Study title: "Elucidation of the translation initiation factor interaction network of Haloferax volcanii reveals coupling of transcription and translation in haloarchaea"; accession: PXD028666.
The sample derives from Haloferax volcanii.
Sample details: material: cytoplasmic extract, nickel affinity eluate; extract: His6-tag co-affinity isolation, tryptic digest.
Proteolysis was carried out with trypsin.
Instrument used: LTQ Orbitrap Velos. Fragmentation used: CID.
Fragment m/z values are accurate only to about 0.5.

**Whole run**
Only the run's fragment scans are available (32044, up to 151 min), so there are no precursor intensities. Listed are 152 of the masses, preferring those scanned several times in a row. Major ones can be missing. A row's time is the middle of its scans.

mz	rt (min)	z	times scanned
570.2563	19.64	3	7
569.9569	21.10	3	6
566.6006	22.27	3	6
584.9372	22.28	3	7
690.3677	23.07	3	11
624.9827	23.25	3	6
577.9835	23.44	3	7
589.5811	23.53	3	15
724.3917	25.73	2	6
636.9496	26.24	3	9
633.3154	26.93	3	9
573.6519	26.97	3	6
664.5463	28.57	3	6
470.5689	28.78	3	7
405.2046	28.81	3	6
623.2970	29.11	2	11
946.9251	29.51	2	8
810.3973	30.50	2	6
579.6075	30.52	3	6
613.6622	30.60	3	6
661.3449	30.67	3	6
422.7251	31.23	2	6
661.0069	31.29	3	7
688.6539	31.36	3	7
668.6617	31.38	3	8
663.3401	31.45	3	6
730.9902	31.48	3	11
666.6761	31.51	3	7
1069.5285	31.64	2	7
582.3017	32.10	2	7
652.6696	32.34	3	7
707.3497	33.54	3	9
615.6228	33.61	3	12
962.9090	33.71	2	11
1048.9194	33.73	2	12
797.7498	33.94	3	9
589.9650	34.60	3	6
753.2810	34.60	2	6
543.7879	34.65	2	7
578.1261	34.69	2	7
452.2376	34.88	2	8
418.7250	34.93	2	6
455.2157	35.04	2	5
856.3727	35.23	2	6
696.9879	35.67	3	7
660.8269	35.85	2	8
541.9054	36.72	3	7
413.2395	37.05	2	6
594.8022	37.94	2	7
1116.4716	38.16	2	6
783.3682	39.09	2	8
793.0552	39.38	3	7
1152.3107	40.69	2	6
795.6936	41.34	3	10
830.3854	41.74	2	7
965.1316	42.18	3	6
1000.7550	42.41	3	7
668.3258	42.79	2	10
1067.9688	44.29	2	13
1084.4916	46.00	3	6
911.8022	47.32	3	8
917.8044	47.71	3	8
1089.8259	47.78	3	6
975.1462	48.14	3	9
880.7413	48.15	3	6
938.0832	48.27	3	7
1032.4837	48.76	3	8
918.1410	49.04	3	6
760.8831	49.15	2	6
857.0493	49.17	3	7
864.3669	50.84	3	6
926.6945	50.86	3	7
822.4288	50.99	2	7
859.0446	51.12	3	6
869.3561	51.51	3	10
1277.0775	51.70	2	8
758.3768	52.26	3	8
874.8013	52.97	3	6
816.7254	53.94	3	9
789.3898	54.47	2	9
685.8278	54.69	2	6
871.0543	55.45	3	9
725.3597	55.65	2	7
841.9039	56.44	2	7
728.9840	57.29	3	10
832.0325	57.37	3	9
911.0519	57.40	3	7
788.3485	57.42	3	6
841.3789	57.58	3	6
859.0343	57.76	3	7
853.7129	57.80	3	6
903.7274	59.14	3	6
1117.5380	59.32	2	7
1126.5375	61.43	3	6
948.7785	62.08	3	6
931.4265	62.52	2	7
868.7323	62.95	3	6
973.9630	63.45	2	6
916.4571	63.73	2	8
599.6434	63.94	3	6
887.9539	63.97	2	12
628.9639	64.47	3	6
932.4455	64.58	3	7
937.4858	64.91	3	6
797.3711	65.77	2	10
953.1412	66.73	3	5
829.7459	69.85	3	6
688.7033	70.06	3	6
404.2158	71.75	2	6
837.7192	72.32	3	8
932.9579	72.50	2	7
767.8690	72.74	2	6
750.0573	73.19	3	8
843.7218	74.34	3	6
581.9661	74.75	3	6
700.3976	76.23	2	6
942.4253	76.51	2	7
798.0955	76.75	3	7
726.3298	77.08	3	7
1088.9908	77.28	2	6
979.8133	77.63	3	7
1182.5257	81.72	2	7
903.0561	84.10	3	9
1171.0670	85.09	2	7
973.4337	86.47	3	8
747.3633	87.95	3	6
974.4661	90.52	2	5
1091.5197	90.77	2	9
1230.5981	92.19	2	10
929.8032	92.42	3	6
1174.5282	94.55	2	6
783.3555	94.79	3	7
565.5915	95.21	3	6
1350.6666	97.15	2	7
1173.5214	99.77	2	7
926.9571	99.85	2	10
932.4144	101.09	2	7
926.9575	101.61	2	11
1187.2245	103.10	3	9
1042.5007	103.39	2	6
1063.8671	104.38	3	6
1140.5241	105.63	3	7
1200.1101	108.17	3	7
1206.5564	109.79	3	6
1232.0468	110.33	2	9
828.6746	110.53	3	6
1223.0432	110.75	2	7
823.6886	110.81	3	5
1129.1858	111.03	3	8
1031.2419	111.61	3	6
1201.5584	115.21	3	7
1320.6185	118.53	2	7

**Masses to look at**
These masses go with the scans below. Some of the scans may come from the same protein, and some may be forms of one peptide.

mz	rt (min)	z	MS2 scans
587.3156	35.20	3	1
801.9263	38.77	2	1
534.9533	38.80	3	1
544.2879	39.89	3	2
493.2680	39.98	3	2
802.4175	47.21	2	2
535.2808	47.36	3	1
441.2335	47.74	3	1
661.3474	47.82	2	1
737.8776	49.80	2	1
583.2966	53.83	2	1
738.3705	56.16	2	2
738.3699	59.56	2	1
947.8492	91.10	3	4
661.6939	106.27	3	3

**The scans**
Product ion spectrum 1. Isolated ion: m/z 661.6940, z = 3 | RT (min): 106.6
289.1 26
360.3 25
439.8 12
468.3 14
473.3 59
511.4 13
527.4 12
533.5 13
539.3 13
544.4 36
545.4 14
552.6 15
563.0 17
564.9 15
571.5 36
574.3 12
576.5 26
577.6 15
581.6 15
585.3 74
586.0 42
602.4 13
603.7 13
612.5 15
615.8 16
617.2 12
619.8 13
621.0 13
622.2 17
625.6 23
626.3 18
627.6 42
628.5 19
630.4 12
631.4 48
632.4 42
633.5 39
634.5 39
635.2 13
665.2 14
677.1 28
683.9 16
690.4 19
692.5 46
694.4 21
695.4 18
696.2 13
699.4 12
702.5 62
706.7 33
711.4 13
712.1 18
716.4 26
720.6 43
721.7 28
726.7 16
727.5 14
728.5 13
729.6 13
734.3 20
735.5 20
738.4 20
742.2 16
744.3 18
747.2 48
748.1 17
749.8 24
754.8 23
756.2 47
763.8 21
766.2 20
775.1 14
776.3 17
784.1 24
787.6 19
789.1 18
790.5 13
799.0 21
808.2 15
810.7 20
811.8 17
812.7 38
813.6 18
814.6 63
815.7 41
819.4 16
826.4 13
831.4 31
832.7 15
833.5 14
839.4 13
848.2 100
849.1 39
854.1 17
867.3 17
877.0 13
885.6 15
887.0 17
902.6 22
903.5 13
Match: SKELIGWPGIAEASAIAGGR (prob. 99%)
Matched peaks: 360.3: y4 | 473.3: y5 +I | 544.4: y6 +A | 631.4: y7 +S | 702.5: y8 +A | 831.4: y9 +E | 902.6: y10 +A | 585.3: y13(2+) +PGI | 571.5: b5 | 814.6: b7 +GW | 677.1: b13(2+) | 720.6: b14(2+) +S | 756.2: b15(2+) +A | 812.7: b16(2+) +I | 848.2: b17(2+) +A | 545.4: y6 M+1 | 815.7: b7 M+1 | 903.5: y10 M+1

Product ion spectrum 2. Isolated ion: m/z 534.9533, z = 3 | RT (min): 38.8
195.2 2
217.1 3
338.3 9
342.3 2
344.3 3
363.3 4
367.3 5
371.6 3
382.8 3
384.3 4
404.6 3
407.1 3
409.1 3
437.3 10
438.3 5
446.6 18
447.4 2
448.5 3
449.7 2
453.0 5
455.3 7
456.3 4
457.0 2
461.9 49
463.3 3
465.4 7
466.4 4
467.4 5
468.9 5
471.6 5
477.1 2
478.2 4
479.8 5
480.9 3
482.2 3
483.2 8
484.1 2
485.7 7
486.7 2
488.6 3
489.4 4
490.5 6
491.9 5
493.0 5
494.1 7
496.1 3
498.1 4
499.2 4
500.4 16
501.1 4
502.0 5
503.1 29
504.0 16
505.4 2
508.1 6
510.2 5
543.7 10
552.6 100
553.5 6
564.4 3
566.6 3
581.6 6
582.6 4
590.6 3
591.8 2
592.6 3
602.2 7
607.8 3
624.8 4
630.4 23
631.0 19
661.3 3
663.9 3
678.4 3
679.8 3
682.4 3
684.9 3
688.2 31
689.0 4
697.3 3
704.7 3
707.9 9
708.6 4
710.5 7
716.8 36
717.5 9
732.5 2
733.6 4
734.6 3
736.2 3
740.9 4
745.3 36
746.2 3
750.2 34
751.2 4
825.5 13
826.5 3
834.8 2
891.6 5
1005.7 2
Match: NGGDGVVLGTGSVSGAKK (prob. 99%)
Matched peaks: 891.6: y10 | 446.6: y10(2+) | 503.1: y11(2+) +L | 552.6: y12(2+) +V | 630.4: y14(2+) +GV | 688.2: y15(2+) +D | 716.8: y16(2+) +G | 745.3: y17(2+) +G | 500.4: b6 | 437.3: y10-H2O(2+) | 483.2: b6-NH3 | 543.7: y12-H2O(2+) or y12-NH3(2+) | 707.9: y16-NH3(2+) or y16-H2O(2+) | 484.1: b6-NH3 M+1

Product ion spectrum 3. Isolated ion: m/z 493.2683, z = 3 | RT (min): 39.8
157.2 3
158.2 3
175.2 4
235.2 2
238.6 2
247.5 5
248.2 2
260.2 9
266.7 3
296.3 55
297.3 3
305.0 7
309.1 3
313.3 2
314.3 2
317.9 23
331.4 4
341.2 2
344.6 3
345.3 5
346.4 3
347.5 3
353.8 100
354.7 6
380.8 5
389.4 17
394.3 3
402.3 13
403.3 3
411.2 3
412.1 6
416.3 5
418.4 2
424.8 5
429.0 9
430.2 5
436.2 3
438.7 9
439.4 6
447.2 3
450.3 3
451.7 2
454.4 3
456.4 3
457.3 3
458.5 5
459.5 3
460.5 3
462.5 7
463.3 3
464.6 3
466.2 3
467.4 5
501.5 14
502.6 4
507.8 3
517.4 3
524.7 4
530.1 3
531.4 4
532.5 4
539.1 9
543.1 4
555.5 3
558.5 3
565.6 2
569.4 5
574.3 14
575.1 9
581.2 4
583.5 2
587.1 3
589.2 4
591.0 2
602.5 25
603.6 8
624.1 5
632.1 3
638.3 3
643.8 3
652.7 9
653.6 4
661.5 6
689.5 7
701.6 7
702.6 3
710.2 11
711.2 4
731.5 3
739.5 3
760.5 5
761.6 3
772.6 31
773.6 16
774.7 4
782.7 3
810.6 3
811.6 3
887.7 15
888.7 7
Match: RRYDDAVTVAVGR (prob. 99%)
Matched peaks: 175.2: y1 +R | 331.4: y3 +VG | 402.3: y4 +A | 501.5: y5 +V | 602.5: y6 +T | 701.6: y7 +V | 772.6: y8 +A | 887.7: y9 +D | 353.8: b5(2+) | 389.4: b6(2+) +A | 260.2: b6(3+) | 438.7: b7(2+) +V | 539.1: b9(2+) +TV | 296.3: b4(2+) or b2-NH3 | 652.7: b12(2+) or y12-H2O(2+) | 403.3: y4 M+1 | 502.6: y5 M+1 | 603.6: y6 M+1 | 702.6: y7 M+1 | 773.6: y8 M+1 | 888.7: y9 M+1

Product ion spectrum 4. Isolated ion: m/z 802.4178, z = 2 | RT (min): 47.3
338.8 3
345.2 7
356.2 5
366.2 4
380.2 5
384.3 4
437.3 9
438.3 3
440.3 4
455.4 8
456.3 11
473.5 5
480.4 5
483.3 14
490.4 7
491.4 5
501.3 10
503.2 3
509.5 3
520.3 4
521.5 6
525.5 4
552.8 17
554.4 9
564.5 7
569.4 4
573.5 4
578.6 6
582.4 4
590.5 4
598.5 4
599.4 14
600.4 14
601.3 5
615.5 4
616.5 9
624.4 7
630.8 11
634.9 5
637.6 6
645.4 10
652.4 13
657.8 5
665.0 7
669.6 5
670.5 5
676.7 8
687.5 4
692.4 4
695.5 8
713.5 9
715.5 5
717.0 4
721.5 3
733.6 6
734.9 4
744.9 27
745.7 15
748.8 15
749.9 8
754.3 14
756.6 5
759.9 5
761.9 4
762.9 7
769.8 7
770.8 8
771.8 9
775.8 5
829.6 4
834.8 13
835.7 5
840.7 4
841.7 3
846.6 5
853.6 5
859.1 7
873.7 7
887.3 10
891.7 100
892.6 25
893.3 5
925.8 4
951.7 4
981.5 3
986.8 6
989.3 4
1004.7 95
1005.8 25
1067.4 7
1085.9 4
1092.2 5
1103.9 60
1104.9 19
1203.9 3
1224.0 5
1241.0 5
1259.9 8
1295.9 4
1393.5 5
Against scan 2, this peptide measures about 0.98 Da heavier. Recurring here: that scan's y10, y12(2+) and y14(2+).
Match: N(+0.98)GGDGVVLGTGSVSGAKK (prob. 98%)
Matched peaks: 490.4: y5 | 676.7: y7 +SV | 733.6: y8 +G | 834.8: y9 +T | 891.7: y10 +G | 1004.7: y11 +L | 1103.9: y12 +V | 552.8: y12(2+) | 1259.9: y14 +GV | 630.8: y14(2+) | 345.2: b4 | 501.3: b6 +GV | 600.4: b7 +V | 713.5: b8 +L | 986.8: y11-H2O | 384.3: b5-H2O | 483.3: b6-H2O | 582.4: b7-H2O | 695.5: b8-H2O | 853.6: b10-H2O | 601.3: b7 M+1 | 835.7: y9 M+1 | 892.6: y10 M+1 | 1005.8: y11 M+1 | 1104.9: y12 M+1

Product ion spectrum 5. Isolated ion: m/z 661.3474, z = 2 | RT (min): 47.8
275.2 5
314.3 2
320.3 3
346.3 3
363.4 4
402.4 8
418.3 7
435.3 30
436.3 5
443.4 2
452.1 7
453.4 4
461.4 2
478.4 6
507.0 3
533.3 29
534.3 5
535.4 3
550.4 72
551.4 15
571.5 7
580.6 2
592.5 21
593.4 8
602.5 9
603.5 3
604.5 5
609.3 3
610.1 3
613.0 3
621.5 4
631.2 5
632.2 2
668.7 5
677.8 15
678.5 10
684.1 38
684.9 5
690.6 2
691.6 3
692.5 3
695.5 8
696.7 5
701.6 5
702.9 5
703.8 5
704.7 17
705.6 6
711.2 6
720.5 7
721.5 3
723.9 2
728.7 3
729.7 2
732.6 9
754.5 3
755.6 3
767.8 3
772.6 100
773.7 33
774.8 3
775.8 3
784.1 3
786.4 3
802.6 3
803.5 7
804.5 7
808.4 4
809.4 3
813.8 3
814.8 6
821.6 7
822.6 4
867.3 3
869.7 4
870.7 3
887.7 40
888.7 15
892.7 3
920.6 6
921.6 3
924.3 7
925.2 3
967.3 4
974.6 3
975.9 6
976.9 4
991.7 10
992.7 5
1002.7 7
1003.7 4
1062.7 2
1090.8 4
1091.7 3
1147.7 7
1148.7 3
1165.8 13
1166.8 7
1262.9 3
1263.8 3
Against scan 3, this peptide measures about 156.10 Da lighter. Shared peaks include that scan's y4, y6, y7, y8 and y9.
Match: RYDDAVTVAVGR (prob. 99%)
Matched peaks: 402.4: y4 | 602.5: y6 +TV | 701.6: y7 +V | 772.6: y8 +A | 887.7: y9 +D | 1002.7: y10 +D | 1165.8: y11 +Y | 320.3: b2 +RY | 435.3: b3 +D | 550.4: b4 +D | 621.5: b5 +A | 720.5: b6 +V | 821.6: b7 +T | 920.6: b8 +V | 991.7: b9 +A | 1090.8: b10 +V | 314.3: y3-NH3 | 755.6: y8-NH3 | 869.7: y9-H2O | 418.3: b3-NH3 | 533.3: b4-NH3 | 604.5: b5-NH3 | 803.5: b7-H2O | 974.6: b9-NH3 | 436.3: b3 M+1 | 534.3: b4-NH3 M+1 | 551.4: b4 M+1 | 721.5: b6 M+1 | 773.7: y8 M+1 | 822.6: b7 M+1 | 888.7: y9 M+1 | 921.6: b8 M+1 | 992.7: b9 M+1 | 1003.7: y10 M+1 | 1091.7: b10 M+1 | 1166.8: y11 M+1

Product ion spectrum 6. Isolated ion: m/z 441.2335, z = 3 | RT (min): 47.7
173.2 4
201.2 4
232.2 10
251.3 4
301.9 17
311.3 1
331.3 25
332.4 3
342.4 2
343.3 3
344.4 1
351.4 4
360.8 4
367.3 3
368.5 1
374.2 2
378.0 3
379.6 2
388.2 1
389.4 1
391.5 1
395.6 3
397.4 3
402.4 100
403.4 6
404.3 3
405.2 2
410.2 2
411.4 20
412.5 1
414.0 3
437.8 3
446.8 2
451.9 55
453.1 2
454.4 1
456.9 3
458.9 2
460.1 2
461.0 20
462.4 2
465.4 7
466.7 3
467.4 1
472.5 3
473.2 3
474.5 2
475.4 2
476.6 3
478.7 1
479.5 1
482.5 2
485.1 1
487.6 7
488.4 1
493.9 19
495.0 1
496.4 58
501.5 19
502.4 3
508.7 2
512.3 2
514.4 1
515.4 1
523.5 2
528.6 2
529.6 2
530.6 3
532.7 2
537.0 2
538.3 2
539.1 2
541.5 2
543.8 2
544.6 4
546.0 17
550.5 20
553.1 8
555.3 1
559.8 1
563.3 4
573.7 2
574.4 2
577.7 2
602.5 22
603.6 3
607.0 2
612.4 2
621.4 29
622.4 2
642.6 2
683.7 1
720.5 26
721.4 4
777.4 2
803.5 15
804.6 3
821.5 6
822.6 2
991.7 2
Same neutral mass as scan 5, at another charge and at about the same time. The peaks in common include scan 5's b4, b5, b6, b7, b9, y4 and y6.
Match: RYDDAVTVAVGR (prob. 99%)
Matched peaks: 232.2: y2 +GR | 331.3: y3 +V | 402.4: y4 +A | 501.5: y5 +V | 251.3: y5(2+) | 602.5: y6 +T | 301.9: y6(2+) | 351.4: y7(2+) +V | 550.5: b4 | 621.4: b5 +A | 720.5: b6 +V | 360.8: b6(2+) | 821.5: b7 +T | 411.4: b7(2+) | 461.0: b8(2+) +V | 991.7: b9 +A | 496.4: b9(2+) | 546.0: b10(2+) +V | 803.5: b7-H2O | 451.9: b8-H2O(2+) | 403.4: y4 M+1 | 502.4: y5 M+1 | 603.6: y6 M+1 | 622.4: b5 M+1 | 721.4: b6 M+1 | 804.6: b7-H2O M+1 | 822.6: b7 M+1

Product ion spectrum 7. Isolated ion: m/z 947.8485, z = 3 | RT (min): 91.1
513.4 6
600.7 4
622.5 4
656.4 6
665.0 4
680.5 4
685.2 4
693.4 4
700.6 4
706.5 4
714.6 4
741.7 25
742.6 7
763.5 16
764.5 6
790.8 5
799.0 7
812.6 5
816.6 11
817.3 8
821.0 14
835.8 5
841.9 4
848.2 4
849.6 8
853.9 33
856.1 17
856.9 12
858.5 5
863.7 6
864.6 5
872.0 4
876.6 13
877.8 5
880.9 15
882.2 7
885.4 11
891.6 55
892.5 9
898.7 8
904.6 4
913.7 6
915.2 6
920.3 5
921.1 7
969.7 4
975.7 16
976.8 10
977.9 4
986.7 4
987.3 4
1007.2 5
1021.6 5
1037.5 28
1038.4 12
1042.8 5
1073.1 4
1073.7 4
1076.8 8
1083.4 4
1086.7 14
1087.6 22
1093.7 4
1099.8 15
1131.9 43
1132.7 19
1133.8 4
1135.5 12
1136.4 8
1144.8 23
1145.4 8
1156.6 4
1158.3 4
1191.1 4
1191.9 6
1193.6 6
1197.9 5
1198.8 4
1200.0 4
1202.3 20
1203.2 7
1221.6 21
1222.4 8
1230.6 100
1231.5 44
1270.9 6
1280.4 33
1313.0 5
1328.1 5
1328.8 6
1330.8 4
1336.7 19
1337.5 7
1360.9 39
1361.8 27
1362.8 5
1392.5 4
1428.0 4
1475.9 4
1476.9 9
Match: AVLVGDDVTVLKRN(+0.98)GGDGVVLGTGSVSGAK (prob. 95%)
Matched peaks: 706.5: y8 | 763.5: y9 +G | 876.6: y10 +L | 975.7: y11 +V | 1131.9: y13 +GV | 1360.9: y16 +GGD | 1475.9: y17 +N(+0.98) | 816.6: y18(2+) +R | 880.9: y19(2+) +K | 986.7: y21(2+) +VL | 1037.5: y22(2+) +T | 1086.7: y23(2+) +V | 1230.6: y26(2+) +GDD | 853.9: y27(3+) +V | 1336.7: y28(2+) +L | 891.6: y28(3+) | 969.7: b10 | 741.7: b14(2+) | 856.1: b17(2+) +GGD | 764.5: y9 M+1 | 877.8: y10 M+1 | 976.8: y11 M+1 | 1132.7: y13 M+1 | 1361.8: y16 M+1

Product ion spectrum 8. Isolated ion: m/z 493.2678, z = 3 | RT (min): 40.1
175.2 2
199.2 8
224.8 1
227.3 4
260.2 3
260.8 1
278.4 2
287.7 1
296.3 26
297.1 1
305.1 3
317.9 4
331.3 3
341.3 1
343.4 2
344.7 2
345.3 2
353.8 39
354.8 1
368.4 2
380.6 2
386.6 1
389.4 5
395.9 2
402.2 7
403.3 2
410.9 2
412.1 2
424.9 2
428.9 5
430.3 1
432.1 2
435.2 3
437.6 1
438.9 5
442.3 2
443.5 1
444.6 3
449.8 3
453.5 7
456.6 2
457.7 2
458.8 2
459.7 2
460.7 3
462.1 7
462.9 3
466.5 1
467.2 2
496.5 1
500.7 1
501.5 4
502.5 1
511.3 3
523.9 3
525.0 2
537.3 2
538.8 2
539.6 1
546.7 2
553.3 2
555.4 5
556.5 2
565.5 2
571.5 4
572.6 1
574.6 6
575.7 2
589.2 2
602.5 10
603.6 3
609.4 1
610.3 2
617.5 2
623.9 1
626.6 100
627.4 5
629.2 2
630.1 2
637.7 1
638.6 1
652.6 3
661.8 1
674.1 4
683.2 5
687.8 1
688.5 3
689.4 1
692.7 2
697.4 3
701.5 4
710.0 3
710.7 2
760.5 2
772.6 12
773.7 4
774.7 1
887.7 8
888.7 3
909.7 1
The same precursor as scan 3 and at about the same time. Shared peaks include scan 3's b6(2+), b7(2+), y3, y5, y6, y7, y8 and y9.
Match: RRYDDAVTVAVGR (prob. 99%)
Matched peaks: 331.3: y3 +VGR | 501.5: y5 +VA | 602.5: y6 +T | 701.5: y7 +V | 772.6: y8 +A | 887.7: y9 +D | 353.8: b5(2+) | 389.4: b6(2+) +A | 438.9: b7(2+) +V | 688.5: b5-H2O | 296.3: b2-NH3 or b4(2+) | 502.5: y5 M+1 | 603.6: y6 M+1 | 689.4: b5-H2O M+1 | 773.7: y8 M+1 | 888.7: y9 M+1

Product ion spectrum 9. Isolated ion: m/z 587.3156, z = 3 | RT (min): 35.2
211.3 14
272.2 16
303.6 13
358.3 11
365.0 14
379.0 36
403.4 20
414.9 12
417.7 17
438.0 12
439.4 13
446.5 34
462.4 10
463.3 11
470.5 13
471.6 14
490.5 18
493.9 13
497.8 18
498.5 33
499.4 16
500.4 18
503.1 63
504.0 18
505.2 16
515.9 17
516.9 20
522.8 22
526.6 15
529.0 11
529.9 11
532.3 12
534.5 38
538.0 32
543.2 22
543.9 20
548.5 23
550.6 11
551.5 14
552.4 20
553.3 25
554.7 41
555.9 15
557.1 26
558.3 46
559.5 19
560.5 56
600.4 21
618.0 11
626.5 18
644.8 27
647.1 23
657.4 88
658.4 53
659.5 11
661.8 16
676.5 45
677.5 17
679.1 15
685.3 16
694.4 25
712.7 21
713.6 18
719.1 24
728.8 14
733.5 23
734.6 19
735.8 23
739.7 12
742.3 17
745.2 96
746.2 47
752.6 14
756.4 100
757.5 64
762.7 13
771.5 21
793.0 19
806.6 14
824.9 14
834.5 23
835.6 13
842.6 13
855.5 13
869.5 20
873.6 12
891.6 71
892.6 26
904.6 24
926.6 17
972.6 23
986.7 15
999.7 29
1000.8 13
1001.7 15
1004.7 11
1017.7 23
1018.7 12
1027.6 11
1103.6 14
Compared with scan 4, the neutral mass is about 156.10 Da heavier. Shared peaks include scan 4's y7, y8, y9, y10, y11, y12 and y12(2+). Shifted by that mass: scan 4's b6 to 657.4 (b7 here), b7 to 756.4 (b8 here), b8 to 869.5 (b9 here).
Match: RN(+0.98)GGDGVVLGTGSVSGAKK (prob. 90%)
Matched peaks: 403.4: y4 | 676.5: y7 +SVS | 733.5: y8 +G | 834.5: y9 +T | 891.6: y10 +G | 446.5: y10(2+) | 1004.7: y11 +L | 503.1: y11(2+) | 1103.6: y12 +V | 552.4: y12(2+) | 745.2: y17(2+) | 272.2: b2 +RN(+0.98) | 558.3: b6 | 657.4: b7 +V | 756.4: b8 +V | 379.0: b8(2+) | 869.5: b9 +L | 926.6: b10 +G | 1027.6: b11 +T | 559.5: b6 M+1 | 677.5: y7 M+1 | 835.6: y9 M+1 | 892.6: y10 M+1

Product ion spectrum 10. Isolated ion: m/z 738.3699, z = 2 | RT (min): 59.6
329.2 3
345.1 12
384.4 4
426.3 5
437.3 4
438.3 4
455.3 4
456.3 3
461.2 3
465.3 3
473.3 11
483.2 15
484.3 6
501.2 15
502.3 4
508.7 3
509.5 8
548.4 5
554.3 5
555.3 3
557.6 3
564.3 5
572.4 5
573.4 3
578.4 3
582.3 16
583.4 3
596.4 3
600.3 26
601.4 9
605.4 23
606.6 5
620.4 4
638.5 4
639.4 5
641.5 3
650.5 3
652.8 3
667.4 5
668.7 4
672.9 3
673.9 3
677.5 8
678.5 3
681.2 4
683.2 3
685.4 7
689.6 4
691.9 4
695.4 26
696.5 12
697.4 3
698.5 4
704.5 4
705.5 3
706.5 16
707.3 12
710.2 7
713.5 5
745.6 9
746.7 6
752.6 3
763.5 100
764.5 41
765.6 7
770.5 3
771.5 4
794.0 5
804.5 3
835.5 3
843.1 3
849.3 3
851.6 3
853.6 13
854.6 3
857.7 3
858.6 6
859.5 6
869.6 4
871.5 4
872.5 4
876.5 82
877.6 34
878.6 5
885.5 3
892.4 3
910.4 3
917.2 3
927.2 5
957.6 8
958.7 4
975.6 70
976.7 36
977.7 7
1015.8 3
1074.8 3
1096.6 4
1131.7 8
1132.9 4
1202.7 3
Relative to scan 4, the neutral mass is about 128.10 Da lighter. Shared peaks include scan 4's b4, b6 and b7. Shifted by that mass: that scan's y7 to 548.4 (y6 here), y8 to 605.4 (y7 here), y9 to 706.5 (y8 here), y10 to 763.5 (y9 here), y11 to 876.5 (y10 here).
Match: N(+0.98)GGDGVVLGTGSVSGAK (prob. 85%)
Matched peaks: 548.4: y6 | 605.4: y7 +G | 706.5: y8 +T | 763.5: y9 +G | 876.5: y10 +L | 975.6: y11 +V | 1131.7: y13 +GV | 345.1: b4 | 501.2: b6 +GV | 600.3: b7 +V | 770.5: b9 +LG | 871.5: b10 +T | 858.6: y10-H2O | 859.5: y10-NH3 | 957.6: y11-H2O | 483.2: b6-H2O | 582.3: b7-H2O | 695.4: b8-H2O | 853.6: b10-H2O | 1096.6: b13-H2O | 473.3: a6 | 572.4: a7 | 502.3: b6 M+1 | 601.4: b7 M+1 | 606.6: y7 M+1 | 696.5: b8-H2O M+1 | 764.5: y9 M+1 | 854.6: b10-H2O M+1 | 877.6: y10 M+1 | 958.7: y11-H2O M+1 | 976.7: y11 M+1 | 1132.9: y13 M+1

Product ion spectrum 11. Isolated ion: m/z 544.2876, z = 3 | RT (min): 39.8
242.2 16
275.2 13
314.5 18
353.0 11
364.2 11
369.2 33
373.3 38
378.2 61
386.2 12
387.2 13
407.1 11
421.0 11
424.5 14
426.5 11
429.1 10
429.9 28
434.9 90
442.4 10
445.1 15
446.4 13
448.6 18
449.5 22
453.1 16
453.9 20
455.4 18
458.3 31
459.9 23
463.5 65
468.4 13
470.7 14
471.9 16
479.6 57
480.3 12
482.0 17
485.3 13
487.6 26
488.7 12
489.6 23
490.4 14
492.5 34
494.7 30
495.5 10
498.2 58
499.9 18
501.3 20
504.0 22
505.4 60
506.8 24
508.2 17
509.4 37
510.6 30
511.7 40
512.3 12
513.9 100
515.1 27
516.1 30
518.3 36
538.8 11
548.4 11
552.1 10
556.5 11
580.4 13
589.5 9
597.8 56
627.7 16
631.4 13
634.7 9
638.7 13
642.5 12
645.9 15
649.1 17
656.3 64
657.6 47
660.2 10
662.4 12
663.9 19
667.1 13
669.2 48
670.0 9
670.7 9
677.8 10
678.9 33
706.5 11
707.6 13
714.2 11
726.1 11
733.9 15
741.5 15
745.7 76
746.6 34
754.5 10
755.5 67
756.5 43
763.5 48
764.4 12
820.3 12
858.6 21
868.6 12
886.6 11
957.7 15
Against scan 10, the neutral mass is about 155.12 Da heavier. The peaks in common include scan 10's y6, y8 and y9. Shifted by that mass: that scan's b6 to 656.3 (b7 here), b7 to 755.5 (b8 here).
Match: RNGGDGVVLGTGSVSGAK (prob. 95%)
Matched peaks: 275.2: y3 +GAK | 548.4: y6 +SVS | 706.5: y8 +TG | 763.5: y9 +G | 656.3: b7 | 755.5: b8 +V | 378.2: b8(2+) | 868.6: b9 +L | 434.9: b9(2+) | 463.5: b10(2+) +G | 513.9: b11(2+) +T | 678.9: b15(2+) | 707.6: b16(2+) +G | 756.5: b8 M+1 | 764.4: y9 M+1

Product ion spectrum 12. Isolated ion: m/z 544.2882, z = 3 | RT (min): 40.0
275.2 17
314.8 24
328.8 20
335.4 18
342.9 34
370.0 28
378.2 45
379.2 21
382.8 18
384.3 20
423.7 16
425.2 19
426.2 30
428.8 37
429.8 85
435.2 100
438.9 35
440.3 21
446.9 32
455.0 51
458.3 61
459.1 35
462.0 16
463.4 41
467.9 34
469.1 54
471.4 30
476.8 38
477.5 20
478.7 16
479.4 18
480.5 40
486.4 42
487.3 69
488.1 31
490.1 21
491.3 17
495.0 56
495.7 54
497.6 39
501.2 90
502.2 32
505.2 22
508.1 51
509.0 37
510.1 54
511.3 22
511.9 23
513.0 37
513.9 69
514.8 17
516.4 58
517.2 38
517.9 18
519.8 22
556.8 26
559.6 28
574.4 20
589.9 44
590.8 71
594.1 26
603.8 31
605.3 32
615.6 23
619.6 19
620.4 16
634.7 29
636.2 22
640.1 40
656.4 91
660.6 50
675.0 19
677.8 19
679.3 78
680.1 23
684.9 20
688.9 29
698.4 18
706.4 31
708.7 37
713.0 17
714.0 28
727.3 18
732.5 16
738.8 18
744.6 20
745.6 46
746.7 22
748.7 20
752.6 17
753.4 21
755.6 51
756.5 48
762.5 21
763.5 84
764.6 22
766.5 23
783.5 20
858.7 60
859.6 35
The same precursor as scan 11 and at about the same time. Shared peaks include that scan's b8, b9(2+), b10(2+), b11(2+), b15(2+), y3, y8 and y9.
Match: RNGGDGVVLGTGSVSGAK (prob. 90%)
Matched peaks: 275.2: y3 +GAK | 605.3: y7 | 706.4: y8 +T | 763.5: y9 +G | 438.9: y10(2+) +L | 656.4: b7 | 328.8: b7(2+) | 755.6: b8 +V | 435.2: b9(2+) +L | 463.4: b10(2+) +G | 513.9: b11(2+) +T | 679.3: b15(2+) | 764.6: y9 M+1

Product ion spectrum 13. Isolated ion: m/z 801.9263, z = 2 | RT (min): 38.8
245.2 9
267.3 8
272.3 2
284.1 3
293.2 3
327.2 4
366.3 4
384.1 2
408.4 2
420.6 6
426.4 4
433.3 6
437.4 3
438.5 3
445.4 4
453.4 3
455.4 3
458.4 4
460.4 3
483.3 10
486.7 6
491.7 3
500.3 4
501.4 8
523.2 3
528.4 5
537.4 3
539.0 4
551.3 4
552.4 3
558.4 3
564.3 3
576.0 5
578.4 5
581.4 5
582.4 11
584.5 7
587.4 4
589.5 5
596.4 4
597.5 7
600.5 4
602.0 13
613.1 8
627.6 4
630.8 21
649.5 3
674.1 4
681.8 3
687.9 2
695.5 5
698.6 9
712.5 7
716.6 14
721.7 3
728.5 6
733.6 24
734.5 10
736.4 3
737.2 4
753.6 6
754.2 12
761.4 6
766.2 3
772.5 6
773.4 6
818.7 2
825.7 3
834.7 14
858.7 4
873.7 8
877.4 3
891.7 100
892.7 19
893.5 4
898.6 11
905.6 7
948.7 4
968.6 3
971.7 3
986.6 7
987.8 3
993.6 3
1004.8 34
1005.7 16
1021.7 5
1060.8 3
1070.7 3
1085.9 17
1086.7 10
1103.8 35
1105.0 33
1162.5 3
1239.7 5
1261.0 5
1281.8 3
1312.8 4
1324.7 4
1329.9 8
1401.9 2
The same neutral mass as scan 2, at another charge and at about the same time. Recurring here: scan 2's b6, y10 and y14(2+).
Match: NGGDGVVLGTGSVSGAKK (prob. 99%)
Matched peaks: 589.5: y6 | 733.6: y8 +GS | 834.7: y9 +T | 891.7: y10 +G | 1004.8: y11 +L | 1103.8: y12 +V | 602.0: y13(2+) +V | 630.8: y14(2+) +G | 500.3: b6 | 712.5: b8 +VL | 873.7: y10-H2O | 483.3: b6-NH3 | 581.4: b7-H2O | 582.4: b7-NH3 | 695.5: b8-NH3 | 1239.7: b15-H2O | 716.6: y8-NH3 or y16(2+) | 734.5: y8 M+1 | 892.7: y10 M+1 | 1005.7: y11 M+1

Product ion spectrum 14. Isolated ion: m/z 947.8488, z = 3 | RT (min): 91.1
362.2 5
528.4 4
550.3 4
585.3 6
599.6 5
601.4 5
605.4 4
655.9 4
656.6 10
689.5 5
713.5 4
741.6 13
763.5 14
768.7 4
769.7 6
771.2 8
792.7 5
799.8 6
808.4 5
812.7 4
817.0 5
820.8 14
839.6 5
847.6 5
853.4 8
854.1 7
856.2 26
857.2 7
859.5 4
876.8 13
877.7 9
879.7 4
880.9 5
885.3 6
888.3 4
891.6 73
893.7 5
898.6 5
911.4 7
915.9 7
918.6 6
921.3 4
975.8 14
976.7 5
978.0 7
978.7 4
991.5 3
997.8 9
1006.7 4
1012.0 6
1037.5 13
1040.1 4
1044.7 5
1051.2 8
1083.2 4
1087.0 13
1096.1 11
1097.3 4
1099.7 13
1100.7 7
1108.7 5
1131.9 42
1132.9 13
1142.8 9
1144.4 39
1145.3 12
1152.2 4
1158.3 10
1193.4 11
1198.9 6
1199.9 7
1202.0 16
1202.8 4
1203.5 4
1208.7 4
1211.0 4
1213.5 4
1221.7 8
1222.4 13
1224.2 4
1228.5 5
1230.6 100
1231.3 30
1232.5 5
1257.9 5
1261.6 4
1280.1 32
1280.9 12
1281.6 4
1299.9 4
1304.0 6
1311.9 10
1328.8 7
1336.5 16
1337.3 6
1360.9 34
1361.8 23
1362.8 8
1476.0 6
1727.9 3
The same precursor as scan 7 and at about the same time. Recurring here: scan 7's y16, y17, y19(2+), y22(2+), y23(2+), y26(2+), y28(2+) and y28(3+).
Match: AVLVGDDVTVLKRN(+0.98)GGDGVVLGTGSVSGAK (prob. 90%)
Matched peaks: 605.4: y7 | 763.5: y9 +GT | 876.8: y10 +L | 975.8: y11 +V | 1131.9: y13 +GV | 1360.9: y16 +GGD | 1476.0: y17 +N(+0.98) | 880.9: y19(2+) +KR | 1037.5: y22(2+) +TVL | 1087.0: y23(2+) +V | 1144.4: y24(2+) +D | 1202.0: y25(2+) +D | 1230.6: y26(2+) +G | 820.8: y26(3+) | 1280.1: y27(2+) +V | 1336.5: y28(2+) +L | 891.6: y28(3+) | 769.7: b8 | 1211.0: b12 | 856.2: b17(2+) | 689.5: y8-NH3 | 741.6: b14(2+) or a8 | 877.7: y10 M+1 | 976.7: y11 M+1 | 1132.9: y13 M+1 | 1361.8: y16 M+1

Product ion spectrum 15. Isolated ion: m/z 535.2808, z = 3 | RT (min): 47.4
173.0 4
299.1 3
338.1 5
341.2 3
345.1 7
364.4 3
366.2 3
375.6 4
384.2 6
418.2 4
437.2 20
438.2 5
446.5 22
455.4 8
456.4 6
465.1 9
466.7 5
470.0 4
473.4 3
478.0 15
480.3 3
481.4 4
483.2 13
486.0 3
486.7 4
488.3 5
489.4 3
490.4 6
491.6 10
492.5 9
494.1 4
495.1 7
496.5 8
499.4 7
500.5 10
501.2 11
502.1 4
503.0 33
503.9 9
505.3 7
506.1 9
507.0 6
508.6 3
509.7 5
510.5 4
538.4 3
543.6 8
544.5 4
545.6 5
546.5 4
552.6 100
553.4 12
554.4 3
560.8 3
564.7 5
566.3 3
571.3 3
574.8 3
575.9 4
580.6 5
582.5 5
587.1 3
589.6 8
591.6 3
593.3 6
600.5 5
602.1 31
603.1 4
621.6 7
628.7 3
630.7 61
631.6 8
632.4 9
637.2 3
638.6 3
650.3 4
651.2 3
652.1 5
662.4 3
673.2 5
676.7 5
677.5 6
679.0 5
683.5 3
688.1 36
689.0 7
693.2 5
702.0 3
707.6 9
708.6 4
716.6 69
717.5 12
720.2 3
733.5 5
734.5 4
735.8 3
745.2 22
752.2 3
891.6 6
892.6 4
The same neutral mass as scan 4, in a different charge state and at about the same time. The peaks in common include that scan's b4, b6, y5, y12(2+) and y14(2+).
Match: N(+0.98)GGDGVVLGTGSVSGAKK (prob. 98%)
Matched peaks: 490.4: y5 | 589.6: y6 +V | 446.5: y10(2+) | 503.0: y11(2+) +L | 552.6: y12(2+) +V | 602.1: y13(2+) +V | 630.7: y14(2+) +G | 688.1: y15(2+) +D | 716.6: y16(2+) +G | 478.0: y16(3+) | 745.2: y17(2+) +G | 173.0: b2 +N(+0.98)G | 345.1: b4 +GD | 501.2: b6 +GV | 465.1: b11(2+) | 437.2: y10-H2O(2+) | 707.6: y16-H2O(2+) | 483.2: b6-H2O | 502.1: b6 M+1

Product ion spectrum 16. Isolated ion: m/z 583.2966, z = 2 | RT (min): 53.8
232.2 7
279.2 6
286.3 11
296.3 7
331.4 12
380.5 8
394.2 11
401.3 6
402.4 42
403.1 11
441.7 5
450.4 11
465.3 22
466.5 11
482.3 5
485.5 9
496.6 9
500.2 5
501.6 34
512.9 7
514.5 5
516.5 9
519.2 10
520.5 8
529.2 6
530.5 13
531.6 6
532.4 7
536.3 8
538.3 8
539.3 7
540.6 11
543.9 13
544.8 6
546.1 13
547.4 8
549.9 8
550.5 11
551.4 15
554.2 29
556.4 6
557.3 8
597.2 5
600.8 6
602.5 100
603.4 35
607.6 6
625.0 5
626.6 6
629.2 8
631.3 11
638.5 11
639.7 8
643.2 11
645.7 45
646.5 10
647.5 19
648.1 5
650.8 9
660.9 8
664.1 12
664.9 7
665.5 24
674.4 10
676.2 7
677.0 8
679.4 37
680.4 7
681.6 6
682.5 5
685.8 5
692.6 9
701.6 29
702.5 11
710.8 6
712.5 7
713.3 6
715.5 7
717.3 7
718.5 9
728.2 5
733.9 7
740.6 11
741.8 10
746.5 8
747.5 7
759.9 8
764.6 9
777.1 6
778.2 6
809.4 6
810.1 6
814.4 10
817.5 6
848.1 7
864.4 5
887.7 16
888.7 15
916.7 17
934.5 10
Relative to scan 6, the neutral mass is about 156.10 Da lighter. The peaks in common include that scan's y2, y3, y4, y5 and y6. Shifted by that mass: scan 6's b4 to 394.2 (b3 here), b5 to 465.3 (b4 here), b7 to 665.5 (b6 here).
Match: YDDAVTVAVGR (prob. 99%)
Matched peaks: 232.2: y2 +GR | 331.4: y3 +V | 402.4: y4 +A | 501.6: y5 +V | 602.5: y6 +T | 701.6: y7 +V | 887.7: y9 +DA | 279.2: b2 +YD | 394.2: b3 +D | 465.3: b4 +A | 665.5: b6 +VT | 764.6: b7 +V | 934.5: b9 +AV | 647.5: b6-H2O | 746.5: b7-H2O | 817.5: b8-H2O | 916.7: b9-H2O | 603.4: y6 M+1 | 702.5: y7 M+1

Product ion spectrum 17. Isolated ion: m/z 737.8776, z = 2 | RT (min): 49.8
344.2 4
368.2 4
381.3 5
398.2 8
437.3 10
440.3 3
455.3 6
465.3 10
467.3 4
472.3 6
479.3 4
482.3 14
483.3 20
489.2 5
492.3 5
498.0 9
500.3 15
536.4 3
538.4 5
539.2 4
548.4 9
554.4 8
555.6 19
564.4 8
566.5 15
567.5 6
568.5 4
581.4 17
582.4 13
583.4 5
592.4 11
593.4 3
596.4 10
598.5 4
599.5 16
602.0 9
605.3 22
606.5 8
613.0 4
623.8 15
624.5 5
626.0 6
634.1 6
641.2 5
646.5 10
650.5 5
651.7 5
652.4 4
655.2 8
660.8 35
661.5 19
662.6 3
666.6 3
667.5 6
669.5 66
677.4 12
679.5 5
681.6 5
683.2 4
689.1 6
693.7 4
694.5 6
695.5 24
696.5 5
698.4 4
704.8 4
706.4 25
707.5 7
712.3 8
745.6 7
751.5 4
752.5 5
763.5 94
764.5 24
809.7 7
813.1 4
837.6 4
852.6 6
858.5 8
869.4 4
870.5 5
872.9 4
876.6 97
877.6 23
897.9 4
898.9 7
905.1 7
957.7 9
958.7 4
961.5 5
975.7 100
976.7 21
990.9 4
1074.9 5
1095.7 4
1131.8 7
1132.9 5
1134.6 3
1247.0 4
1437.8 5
Relative to scan 10, the neutral mass is about 0.98 Da lighter. Recurring here: scan 10's y6, y7, y8, y9, y10 and y11.
Match: NGGDGVVLGTGSVSGAK (prob. 99%)
Matched peaks: 548.4: y6 | 605.3: y7 +G | 706.4: y8 +T | 763.5: y9 +G | 876.6: y10 +L | 975.7: y11 +V | 566.5: y13(2+) +GV | 623.8: y14(2+) +D | 652.4: y15(2+) +G | 500.3: b6 | 599.5: b7 +V | 870.5: b10 +LGT | 745.6: y9-H2O | 858.5: y10-H2O | 957.7: y11-H2O | 482.3: b6-H2O | 483.3: b6-NH3 | 581.4: b7-H2O | 694.5: b8-H2O | 695.5: b8-NH3 | 751.5: b9-H2O | 752.5: b9-NH3 | 852.6: b10-H2O | 472.3: a6 | 696.5: b8-NH3 M+1 | 707.5: y8 M+1 | 764.5: y9 M+1 | 877.6: y10 M+1 | 976.7: y11 M+1

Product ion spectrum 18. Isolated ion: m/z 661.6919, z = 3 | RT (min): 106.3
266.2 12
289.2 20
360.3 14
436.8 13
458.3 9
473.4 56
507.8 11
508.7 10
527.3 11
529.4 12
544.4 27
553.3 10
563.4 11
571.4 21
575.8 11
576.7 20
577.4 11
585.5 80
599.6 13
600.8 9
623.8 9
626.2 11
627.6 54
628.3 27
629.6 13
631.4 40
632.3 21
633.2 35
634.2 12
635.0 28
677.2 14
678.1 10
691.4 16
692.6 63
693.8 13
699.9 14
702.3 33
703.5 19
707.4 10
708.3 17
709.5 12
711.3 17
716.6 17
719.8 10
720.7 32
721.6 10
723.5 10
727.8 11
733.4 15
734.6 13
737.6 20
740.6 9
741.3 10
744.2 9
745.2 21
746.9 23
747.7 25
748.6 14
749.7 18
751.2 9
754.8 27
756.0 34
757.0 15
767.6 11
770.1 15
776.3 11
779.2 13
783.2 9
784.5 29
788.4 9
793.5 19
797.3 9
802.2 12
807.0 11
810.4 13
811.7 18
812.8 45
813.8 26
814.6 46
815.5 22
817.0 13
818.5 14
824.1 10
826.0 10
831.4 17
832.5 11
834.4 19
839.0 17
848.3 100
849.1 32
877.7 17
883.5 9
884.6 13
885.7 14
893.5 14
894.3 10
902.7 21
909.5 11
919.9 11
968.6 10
Same precursor as scan 1 and at about the same time. Shared peaks include scan 1's b16(2+), b17(2+), y4, y5, y6, y7, y8 and y13(2+).
Match: SKELIGWPGIAEASAIAGGR (prob. 99%)
Matched peaks: 289.2: y3 +GGR | 360.3: y4 +A | 473.4: y5 +I | 544.4: y6 +A | 631.4: y7 +S | 702.3: y8 +A | 585.5: y13(2+) | 458.3: b4 | 571.4: b5 +I | 814.6: b7 +GW | 968.6: b9 +PG | 720.7: b14(2+) | 756.0: b15(2+) +A | 812.8: b16(2+) +I | 848.3: b17(2+) +A | 893.5: b8-H2O | 632.3: y7 M+1 | 703.5: y8 M+1 | 815.5: b7 M+1

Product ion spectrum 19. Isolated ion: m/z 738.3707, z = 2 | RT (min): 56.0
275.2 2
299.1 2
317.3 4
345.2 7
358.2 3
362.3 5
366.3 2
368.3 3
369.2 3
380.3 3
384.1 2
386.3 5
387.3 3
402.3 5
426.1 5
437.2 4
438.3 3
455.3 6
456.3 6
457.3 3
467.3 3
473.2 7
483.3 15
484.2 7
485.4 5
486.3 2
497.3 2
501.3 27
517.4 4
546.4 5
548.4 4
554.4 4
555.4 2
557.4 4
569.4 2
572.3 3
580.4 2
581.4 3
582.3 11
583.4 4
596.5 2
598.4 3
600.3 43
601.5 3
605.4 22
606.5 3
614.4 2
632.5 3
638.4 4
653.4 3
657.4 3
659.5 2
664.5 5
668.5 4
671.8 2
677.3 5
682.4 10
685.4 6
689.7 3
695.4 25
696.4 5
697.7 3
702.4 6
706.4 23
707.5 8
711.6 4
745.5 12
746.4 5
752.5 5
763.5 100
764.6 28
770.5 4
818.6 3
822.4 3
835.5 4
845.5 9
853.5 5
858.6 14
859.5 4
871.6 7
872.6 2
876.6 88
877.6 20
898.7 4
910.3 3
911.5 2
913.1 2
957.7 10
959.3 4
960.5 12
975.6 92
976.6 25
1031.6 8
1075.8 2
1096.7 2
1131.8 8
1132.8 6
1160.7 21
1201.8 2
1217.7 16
The same precursor as scan 10, but 4 min earlier. Recurring here: that scan's b10, y6, y7, y8, y9, y10, y11 and y13.
Match: N(+0.98)GGDGVVLGTGSVSGAK (prob. 95%)
Matched peaks: 275.2: y3 +GAK | 362.3: y4 +S | 548.4: y6 +SV | 605.4: y7 +G | 706.4: y8 +T | 763.5: y9 +G | 876.6: y10 +L | 975.6: y11 +V | 1131.8: y13 +GV | 345.2: b4 | 402.3: b5 +G | 501.3: b6 +V | 600.3: b7 +V | 770.5: b9 +LG | 871.6: b10 +T | 745.5: y9-H2O | 858.6: y10-H2O | 957.7: y11-H2O | 384.1: b5-H2O | 483.3: b6-H2O | 582.3: b7-H2O | 695.4: b8-H2O | 752.5: b9-H2O | 853.5: b10-H2O | 1096.7: b13-H2O | 317.3: a4 | 473.2: a6 | 572.3: a7 | 606.5: y7 M+1 | 707.5: y8 M+1 | 764.6: y9 M+1 | 872.6: b10 M+1 | 877.6: y10 M+1 | 976.6: y11 M+1 | 1132.8: y13 M+1

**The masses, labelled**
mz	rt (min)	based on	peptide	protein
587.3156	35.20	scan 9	RN(+0.98)GGDGVVLGTGSVSGAKK	cbiG
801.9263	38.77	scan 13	NGGDGVVLGTGSVSGAKK	cbiG
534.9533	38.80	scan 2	NGGDGVVLGTGSVSGAKK	cbiG
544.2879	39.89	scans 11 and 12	RNGGDGVVLGTGSVSGAK	cbiG
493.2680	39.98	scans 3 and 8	RRYDDAVTVAVGR	cbiG
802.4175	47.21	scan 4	N(+0.98)GGDGVVLGTGSVSGAKK	cbiG
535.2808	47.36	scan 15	N(+0.98)GGDGVVLGTGSVSGAKK	cbiG
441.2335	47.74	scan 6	RYDDAVTVAVGR	cbiG
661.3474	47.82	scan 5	RYDDAVTVAVGR	cbiG
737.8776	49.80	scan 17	NGGDGVVLGTGSVSGAK	cbiG
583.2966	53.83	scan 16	YDDAVTVAVGR	cbiG
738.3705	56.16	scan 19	N(+0.98)GGDGVVLGTGSVSGAK	cbiG
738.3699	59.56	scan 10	N(+0.98)GGDGVVLGTGSVSGAK	cbiG
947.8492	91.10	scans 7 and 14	AVLVGDDVTVLKRN(+0.98)GGDGVVLGTGSVSGAK	cbiG
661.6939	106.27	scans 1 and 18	SKELIGWPGIAEASAIAGGR	cbiG

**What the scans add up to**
- Scans 1, 2, 3, 4, 5, 6, 7, 8, 9, 10, 11, 12, 13, 14, 15, 16, 17, 18 and 19: 9 peptides of Cobalt-precorrin 5A hydrolase (cbiG, A0A8T5CAB2). These scans cover residues 190-220, 286-305 and 314-326 of its 326 residues.